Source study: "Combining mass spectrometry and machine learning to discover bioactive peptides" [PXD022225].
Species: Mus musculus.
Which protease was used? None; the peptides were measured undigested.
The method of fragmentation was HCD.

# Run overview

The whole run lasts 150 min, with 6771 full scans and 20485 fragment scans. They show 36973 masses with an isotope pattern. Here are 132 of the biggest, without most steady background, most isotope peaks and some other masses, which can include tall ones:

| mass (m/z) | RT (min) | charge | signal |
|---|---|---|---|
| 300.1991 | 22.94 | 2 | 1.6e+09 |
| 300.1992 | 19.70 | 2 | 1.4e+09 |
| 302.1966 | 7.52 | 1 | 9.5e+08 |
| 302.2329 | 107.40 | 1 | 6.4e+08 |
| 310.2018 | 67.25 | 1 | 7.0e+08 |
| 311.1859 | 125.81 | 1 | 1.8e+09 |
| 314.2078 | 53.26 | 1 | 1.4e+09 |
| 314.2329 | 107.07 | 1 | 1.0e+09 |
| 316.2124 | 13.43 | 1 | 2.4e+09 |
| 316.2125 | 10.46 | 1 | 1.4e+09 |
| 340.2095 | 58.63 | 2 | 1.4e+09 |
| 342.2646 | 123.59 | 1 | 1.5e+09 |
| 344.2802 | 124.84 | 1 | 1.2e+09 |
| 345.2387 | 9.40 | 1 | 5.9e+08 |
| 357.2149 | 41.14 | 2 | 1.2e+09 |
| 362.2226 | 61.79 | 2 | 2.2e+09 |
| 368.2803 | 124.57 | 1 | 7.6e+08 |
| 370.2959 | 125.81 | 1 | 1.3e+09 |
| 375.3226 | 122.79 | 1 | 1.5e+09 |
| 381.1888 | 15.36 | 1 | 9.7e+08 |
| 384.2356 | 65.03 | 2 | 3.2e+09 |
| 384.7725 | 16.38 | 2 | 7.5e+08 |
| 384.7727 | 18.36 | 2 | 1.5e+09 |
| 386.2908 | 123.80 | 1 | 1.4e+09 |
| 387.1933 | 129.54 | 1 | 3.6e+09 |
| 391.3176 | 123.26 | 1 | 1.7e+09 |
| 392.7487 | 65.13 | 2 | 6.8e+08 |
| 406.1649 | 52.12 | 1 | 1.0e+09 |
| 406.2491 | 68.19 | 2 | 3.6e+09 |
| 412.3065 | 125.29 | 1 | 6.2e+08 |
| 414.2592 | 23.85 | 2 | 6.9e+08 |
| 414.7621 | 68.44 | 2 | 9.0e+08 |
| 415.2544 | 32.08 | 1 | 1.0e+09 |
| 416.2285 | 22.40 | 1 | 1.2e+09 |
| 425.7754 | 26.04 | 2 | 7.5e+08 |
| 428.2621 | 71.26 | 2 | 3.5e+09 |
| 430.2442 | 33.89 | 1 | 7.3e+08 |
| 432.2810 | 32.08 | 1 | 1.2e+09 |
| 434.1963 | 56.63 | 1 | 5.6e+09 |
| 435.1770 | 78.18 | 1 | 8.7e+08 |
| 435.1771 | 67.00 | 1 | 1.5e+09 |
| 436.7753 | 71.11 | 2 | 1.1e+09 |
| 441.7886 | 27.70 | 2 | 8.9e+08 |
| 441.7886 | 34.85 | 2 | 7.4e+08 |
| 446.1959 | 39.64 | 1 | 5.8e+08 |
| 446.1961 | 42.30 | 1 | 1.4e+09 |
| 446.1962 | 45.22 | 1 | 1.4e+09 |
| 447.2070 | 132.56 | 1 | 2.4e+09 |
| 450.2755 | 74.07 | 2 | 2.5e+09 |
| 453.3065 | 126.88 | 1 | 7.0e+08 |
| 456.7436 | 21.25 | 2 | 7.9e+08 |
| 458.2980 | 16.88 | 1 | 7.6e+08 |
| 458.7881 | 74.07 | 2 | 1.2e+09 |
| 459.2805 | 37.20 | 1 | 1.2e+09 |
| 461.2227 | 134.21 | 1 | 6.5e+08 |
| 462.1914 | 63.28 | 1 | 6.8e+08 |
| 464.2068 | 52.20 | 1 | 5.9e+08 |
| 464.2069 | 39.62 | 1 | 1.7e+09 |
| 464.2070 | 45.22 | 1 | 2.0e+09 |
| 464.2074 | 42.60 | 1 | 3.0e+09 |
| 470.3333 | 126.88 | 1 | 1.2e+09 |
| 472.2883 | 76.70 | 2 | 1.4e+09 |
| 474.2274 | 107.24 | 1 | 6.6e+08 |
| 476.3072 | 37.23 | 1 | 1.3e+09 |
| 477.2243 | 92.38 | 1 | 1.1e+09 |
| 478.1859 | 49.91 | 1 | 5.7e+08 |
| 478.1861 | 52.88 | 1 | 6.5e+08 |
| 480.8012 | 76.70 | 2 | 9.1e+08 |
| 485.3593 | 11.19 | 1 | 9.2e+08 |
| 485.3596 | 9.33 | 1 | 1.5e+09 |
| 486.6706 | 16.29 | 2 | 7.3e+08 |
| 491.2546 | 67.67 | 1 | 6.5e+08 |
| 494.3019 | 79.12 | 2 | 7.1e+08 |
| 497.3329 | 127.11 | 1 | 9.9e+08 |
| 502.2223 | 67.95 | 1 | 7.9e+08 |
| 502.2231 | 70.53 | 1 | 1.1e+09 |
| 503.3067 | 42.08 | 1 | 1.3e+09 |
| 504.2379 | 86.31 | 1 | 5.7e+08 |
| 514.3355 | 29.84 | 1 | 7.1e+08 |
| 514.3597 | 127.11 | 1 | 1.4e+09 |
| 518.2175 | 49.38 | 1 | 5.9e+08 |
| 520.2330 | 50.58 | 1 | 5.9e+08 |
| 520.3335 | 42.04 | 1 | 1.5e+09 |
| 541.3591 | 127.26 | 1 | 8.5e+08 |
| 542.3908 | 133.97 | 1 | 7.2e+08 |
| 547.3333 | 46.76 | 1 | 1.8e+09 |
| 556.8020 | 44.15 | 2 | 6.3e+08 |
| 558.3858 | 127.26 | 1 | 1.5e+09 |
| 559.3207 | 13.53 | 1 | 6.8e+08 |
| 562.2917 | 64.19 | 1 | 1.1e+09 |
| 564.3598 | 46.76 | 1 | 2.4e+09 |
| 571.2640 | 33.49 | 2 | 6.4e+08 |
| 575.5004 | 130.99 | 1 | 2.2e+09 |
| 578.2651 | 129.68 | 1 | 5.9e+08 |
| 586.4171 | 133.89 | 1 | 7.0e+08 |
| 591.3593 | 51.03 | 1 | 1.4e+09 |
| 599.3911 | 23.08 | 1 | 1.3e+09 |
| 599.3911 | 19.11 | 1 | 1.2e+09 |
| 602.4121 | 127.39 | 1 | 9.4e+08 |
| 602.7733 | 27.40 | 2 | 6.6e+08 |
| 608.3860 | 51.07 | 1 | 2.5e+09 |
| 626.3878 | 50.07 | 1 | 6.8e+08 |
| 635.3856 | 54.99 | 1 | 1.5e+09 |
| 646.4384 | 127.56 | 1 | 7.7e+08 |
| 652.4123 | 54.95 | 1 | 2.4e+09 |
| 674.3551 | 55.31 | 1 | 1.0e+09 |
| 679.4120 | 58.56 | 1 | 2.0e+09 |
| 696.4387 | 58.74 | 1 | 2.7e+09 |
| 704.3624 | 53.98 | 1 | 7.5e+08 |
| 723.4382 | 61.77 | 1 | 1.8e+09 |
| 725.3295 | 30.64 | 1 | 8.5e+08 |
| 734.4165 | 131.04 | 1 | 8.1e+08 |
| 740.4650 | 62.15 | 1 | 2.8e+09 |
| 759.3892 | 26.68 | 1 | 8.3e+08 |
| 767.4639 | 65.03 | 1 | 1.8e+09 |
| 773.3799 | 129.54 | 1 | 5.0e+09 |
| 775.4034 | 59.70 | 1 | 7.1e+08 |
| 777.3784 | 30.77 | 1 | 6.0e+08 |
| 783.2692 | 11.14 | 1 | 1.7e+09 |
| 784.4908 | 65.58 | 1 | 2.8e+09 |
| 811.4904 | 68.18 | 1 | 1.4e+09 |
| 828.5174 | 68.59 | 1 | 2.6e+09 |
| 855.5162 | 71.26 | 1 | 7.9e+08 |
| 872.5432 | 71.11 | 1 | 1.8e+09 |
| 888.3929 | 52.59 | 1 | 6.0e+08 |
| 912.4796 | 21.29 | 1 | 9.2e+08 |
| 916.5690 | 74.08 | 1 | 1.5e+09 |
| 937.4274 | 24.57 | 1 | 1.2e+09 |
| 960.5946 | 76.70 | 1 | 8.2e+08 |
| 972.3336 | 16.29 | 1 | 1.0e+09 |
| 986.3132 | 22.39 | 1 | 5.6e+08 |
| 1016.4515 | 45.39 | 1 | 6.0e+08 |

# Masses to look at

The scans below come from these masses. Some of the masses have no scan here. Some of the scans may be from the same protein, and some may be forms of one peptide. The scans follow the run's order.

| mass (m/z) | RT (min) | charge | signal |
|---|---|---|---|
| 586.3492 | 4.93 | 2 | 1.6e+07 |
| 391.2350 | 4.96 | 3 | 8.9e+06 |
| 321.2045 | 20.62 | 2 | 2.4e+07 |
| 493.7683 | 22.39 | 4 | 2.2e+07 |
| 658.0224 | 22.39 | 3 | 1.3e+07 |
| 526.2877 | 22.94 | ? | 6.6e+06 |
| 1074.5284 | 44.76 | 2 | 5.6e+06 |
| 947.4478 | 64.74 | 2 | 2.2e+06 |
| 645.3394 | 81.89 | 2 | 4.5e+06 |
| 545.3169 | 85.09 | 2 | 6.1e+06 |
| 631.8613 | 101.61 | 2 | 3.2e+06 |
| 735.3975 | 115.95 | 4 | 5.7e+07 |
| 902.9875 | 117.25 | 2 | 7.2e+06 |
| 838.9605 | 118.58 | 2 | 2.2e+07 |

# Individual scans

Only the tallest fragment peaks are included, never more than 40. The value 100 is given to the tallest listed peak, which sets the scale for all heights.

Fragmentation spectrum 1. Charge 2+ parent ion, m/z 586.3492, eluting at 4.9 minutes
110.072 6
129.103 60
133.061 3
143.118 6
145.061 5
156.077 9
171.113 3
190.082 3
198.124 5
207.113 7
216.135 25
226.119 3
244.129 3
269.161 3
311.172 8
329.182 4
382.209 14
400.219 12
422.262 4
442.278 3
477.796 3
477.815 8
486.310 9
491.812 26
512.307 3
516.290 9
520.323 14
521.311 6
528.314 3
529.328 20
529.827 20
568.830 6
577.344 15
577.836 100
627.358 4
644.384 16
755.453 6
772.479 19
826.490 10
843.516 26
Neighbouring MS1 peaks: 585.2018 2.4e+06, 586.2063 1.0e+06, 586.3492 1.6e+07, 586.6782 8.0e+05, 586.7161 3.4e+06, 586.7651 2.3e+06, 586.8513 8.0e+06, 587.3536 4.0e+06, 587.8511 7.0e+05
Sequence: (+42.01)-ASKAKKRAVGN - 0.99
Source protein: BRCA2 and CDKN1A-interacting protein (Bccip, Q9CWI3)
Fragment annotation:
y1+ +N: 133.061
y2+ +G: 190.082
y5+ +RAV: 516.290
y6+ +K: 644.384
y7+ +K: 772.479
y8+ +A: 843.516
y8++: 422.262
y9++ +K: 486.310
y10++ +S: 529.827
b3+ +(+42.01)-ASK: 329.182
b4+ +A: 400.219
b5+ +K: 528.314
b8++ +KRA: 442.278
b9++ +V: 491.812
b10++ +G: 520.323
y6-NH3+: 627.358
y7-NH3+: 755.453
y8-NH3+: 826.490
y9-NH3++: 477.796
y10-NH3++: 521.311
b3-H2O+: 311.172
b4-H2O+: 382.209
precursor-H2O++: 577.344
precursor-NH3++: 577.836
int(AV-CO): 143.118
int(AV): 171.113
int(SK-H2O): 198.124
int(SK): 216.135

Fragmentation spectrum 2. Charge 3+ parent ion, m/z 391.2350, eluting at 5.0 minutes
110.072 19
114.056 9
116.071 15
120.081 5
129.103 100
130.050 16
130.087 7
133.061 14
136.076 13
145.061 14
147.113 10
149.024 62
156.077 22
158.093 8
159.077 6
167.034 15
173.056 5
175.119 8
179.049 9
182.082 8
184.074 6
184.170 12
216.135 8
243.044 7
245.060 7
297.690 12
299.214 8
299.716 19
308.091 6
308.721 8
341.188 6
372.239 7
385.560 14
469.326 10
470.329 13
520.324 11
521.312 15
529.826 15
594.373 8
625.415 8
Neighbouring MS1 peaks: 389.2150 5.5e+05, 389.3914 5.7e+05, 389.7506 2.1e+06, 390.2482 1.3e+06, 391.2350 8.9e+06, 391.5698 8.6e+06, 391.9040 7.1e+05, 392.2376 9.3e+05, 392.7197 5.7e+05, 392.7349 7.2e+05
Same neutral mass as scan 1, in a different charge state and at about the same time. The peaks in common include that scan's b10++, y1+ and y10++.
Sequence: (+42.01)-ASKAKKRAVGN - 0.60
Source protein: BRCA2 and CDKN1A-interacting protein (Bccip, Q9CWI3), if the peptide is right
Fragment annotation:
y1+ +N: 133.061
y10++: 529.826
b1+ +(+42.01)-A: 114.056
b10++: 520.324
y2-NH3+: 173.056
y10-NH3++: 521.312
precursor-NH3+++: 385.560

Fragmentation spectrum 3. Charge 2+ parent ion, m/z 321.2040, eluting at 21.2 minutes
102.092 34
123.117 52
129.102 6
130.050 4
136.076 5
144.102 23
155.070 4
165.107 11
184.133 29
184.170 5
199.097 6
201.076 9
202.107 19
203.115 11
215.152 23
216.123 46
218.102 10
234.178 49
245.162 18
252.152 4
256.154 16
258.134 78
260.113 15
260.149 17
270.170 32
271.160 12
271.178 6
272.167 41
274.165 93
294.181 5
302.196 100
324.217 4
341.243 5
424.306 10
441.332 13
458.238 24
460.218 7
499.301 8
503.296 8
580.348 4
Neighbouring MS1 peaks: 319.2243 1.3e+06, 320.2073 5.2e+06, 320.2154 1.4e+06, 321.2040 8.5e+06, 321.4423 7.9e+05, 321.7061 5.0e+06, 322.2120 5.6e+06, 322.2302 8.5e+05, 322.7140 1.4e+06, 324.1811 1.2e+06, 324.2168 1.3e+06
Sequence: no reliable match

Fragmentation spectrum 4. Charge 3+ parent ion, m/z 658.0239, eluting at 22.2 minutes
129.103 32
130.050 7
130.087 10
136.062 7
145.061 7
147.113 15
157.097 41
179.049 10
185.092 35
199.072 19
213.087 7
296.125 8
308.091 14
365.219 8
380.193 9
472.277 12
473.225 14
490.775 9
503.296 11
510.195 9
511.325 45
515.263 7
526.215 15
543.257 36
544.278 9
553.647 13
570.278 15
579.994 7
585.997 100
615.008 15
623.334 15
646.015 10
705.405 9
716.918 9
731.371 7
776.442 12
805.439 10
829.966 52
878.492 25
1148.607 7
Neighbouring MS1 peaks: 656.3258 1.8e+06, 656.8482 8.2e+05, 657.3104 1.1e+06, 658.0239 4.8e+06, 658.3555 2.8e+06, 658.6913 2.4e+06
Sequence: (+42.01)-SSPPEGKLETKAGHPPAVK - 0.99
Source protein: Death-associated protein 1 (Dap, Q91XC8)
Fragment annotation:
y1+ +K: 147.113
y5+: 511.325
y7+ +GH: 705.405
y8+ +A: 776.442
y10++ +TK: 503.296
y14++: 716.918
y16++ +PE: 829.966
y16+++: 553.647
y17++ +P: 878.492
y17+++: 585.997
y18+++ +S: 615.008
b1+ +(+42.01)-S: 130.050
b14++: 731.371
y1-H2O+: 129.103
y1-NH3+: 130.087
b2-H2O+: 199.072
b3-H2O+: 296.125
int(PPAV): 365.219
int(KLET): 472.277

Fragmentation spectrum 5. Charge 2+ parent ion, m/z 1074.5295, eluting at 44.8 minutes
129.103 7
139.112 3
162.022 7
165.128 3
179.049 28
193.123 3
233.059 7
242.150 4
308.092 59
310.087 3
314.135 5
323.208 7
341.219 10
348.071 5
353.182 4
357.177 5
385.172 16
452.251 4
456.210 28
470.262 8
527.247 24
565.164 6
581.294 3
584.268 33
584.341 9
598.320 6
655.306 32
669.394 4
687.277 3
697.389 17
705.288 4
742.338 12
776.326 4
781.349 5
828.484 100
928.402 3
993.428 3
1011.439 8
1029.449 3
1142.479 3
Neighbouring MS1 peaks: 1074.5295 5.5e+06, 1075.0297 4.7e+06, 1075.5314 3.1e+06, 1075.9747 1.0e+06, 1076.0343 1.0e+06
Sequence: no confident match

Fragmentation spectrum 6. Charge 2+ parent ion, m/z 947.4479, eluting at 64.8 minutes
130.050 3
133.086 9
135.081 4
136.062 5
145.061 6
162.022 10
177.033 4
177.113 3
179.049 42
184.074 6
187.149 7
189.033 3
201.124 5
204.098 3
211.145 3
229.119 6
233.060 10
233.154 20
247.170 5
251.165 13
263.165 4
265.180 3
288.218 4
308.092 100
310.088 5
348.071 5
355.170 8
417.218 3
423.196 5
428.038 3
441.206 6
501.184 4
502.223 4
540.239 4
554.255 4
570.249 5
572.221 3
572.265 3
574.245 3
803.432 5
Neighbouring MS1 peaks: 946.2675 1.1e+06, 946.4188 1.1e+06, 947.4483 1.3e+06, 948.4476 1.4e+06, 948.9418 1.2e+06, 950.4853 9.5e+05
Sequence: no reliable match

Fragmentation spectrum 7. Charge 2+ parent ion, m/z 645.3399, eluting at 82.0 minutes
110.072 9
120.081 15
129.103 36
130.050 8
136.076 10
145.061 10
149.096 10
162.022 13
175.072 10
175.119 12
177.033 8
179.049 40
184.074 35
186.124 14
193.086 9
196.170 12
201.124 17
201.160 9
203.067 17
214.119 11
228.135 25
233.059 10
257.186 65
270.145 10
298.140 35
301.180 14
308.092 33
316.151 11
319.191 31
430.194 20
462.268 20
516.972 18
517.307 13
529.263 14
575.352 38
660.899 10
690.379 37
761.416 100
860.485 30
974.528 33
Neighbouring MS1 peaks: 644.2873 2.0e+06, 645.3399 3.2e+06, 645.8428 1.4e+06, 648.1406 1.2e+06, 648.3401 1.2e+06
Sequence: DSLNVADLSSLR - 0.99
Source protein: Proteasome activator complex subunit 2 (Psme2, P97372)
Fragment annotation:
y1+ +R: 175.119
y4+ +SSL: 462.268
y5+ +L: 575.352
y6+ +D: 690.379
y7+ +A: 761.416
y8+ +V: 860.485
y9+ +N: 974.528
b2+ +DS: 203.067
b3+ +L: 316.151
b4+ +N: 430.194
b5+ +V: 529.263
b3-H2O+: 298.140
a2+: 175.072
int(NV-CO): 186.124
int(SL): 201.124
int(NV): 214.119
int(LN): 228.135

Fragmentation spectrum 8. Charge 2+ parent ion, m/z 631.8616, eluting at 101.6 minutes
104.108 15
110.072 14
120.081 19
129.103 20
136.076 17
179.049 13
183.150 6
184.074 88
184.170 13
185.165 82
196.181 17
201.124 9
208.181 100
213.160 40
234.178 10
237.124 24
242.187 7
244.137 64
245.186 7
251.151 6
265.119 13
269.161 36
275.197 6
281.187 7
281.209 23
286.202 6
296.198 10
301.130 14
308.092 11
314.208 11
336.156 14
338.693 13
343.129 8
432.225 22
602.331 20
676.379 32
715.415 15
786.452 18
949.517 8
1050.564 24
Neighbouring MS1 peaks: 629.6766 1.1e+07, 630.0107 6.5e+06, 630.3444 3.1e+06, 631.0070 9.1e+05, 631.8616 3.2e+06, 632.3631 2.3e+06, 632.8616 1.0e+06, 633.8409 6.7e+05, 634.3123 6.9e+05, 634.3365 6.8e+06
Sequence: IVTYALGIYHL - 0.99
Source protein: Protein RER1 (Rer1, Q9CQU3)
Fragment annotation:
y2+ +HL: 269.161
y3+ +Y: 432.225
y5+ +GI: 602.331
y6+ +L: 715.415
y7+ +A: 786.452
y8+ +Y: 949.517
y9+ +T: 1050.564
b2+ +IV: 213.160
b3+ +T: 314.208
y2-H2O+: 251.151
b3-H2O+: 296.198
a2+: 185.165
int(TYA): 336.156
Imm-H: 110.072
Imm-Y: 136.076

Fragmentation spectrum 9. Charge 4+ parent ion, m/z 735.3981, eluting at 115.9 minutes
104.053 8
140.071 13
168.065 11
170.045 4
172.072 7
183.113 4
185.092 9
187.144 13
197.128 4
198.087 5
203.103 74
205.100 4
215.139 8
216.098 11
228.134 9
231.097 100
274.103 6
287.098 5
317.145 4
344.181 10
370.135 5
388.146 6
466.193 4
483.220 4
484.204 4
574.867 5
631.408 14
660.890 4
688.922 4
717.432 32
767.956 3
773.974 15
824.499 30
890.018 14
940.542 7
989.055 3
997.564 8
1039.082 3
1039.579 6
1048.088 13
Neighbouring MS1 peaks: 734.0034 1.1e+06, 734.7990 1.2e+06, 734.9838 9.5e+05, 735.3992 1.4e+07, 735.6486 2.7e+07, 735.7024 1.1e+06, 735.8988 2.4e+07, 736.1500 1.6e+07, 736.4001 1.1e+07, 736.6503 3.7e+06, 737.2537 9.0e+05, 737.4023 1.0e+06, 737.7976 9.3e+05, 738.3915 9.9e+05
Sequence: none found

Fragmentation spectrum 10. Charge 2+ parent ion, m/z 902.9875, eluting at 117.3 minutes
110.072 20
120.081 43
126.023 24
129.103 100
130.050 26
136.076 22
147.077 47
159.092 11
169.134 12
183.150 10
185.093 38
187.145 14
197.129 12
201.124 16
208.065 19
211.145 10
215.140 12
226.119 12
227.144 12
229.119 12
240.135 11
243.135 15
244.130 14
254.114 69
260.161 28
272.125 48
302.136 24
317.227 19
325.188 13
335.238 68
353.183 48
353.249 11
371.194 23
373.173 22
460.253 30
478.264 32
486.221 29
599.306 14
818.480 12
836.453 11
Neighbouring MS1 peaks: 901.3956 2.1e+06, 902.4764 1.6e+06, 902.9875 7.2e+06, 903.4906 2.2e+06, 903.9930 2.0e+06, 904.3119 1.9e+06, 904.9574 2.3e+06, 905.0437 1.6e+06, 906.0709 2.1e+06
Sequence: (+42.01)-AASVDLELKKAFTELQ - 0.99
Source protein: Prefoldin subunit 1 (Pfdn1, Q9CWM4)
Fragment annotation:
y1+ +Q: 147.077
y2+ +L: 260.161
y7+: 836.453
b2+ +(+42.01)-AA: 185.093
b3+ +S: 272.125
b4+ +V: 371.194
b5+ +D: 486.221
b6+ +L: 599.306
y1-NH3+: 130.050
y2-NH3+: 243.135
b3-H2O+: 254.114
b4-H2O+: 353.183
a3+: 244.130
int(DL-CO): 201.124
int(DL): 229.119
int(SVD): 302.136
int(ASVD): 373.173
Imm-F: 120.081

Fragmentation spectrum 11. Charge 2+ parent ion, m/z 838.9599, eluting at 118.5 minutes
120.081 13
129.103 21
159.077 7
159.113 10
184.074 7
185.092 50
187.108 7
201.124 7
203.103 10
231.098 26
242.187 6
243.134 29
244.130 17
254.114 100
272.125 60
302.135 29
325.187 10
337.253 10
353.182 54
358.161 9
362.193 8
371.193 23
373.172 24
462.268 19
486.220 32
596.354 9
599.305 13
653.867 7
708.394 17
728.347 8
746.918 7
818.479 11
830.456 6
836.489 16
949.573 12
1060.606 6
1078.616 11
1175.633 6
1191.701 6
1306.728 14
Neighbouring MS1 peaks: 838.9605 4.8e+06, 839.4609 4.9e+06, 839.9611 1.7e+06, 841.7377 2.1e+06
Against scan 10, the neutral mass is about 128.06 Da lighter. The peaks in common include scan 10's b2+, b3+, b4+, b5+ and b6+. Moved by the same mass: that scan's y7+ to 708.394 (y6+ here).
Sequence: (+42.01)-AASVDLELKKAFTEL - 0.99
Source protein: Prefoldin subunit 1 (Pfdn1, Q9CWM4)
Fragment annotation:
y3+ +TEL: 362.193
y6+ +KAF: 708.394
y7+ +K: 836.489
y8+ +L: 949.573
y9+ +E: 1078.616
y10+ +L: 1191.701
y10++: 596.354
y11+ +D: 1306.728
y11++: 653.867
y13++ +SV: 746.918
b2+ +(+42.01)-AA: 185.092
b3+ +S: 272.125
b4+ +V: 371.193
b5+ +D: 486.220
b6+ +L: 599.305
b7+ +E: 728.347
y2-H2O+: 243.134
y7-H2O+: 818.479
y9-H2O+: 1060.606
b3-H2O+: 254.114
b4-H2O+: 353.182
a3+: 244.130
int(AS): 159.077
int(SV-CO): 159.113
int(SV): 187.108
int(TE-CO): 203.103
int(TE): 231.098
int(LK): 242.187
int(SVD): 302.135
int(DLE): 358.161
int(ASVD): 373.172
Imm-F: 120.081

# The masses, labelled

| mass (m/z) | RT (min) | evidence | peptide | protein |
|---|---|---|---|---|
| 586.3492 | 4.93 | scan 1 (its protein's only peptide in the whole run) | (+42.01)-ASKAKKRAVGN | Bccip (rests on one peptide) |
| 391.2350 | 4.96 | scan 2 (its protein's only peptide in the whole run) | (+42.01)-ASKAKKRAVGN (uncertain) | Bccip, if the peptide is right (rests on one peptide) |
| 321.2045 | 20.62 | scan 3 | unknown | - |
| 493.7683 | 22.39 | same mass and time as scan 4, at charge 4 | (+42.01)-SSPPEGKLETKAGHPPAVK | Dap |
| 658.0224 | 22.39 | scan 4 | (+42.01)-SSPPEGKLETKAGHPPAVK | Dap |
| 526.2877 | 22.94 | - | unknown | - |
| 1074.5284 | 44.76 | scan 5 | unknown | - |
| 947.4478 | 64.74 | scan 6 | unknown | - |
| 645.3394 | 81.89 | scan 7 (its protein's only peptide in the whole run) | DSLNVADLSSLR | Psme2 (rests on one peptide) |
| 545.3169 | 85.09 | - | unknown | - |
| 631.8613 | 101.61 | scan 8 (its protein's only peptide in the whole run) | IVTYALGIYHL | Rer1 (rests on one peptide) |
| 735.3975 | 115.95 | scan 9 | unknown | - |
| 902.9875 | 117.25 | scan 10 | (+42.01)-AASVDLELKKAFTELQ | Pfdn1 |
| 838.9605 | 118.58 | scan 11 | (+42.01)-AASVDLELKKAFTEL | Pfdn1 |

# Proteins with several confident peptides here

- Scans 10 and 11: 2 peptides of Prefoldin subunit 1 (Pfdn1, Q9CWM4). These scans cover residues 2-17 of its 122 residues.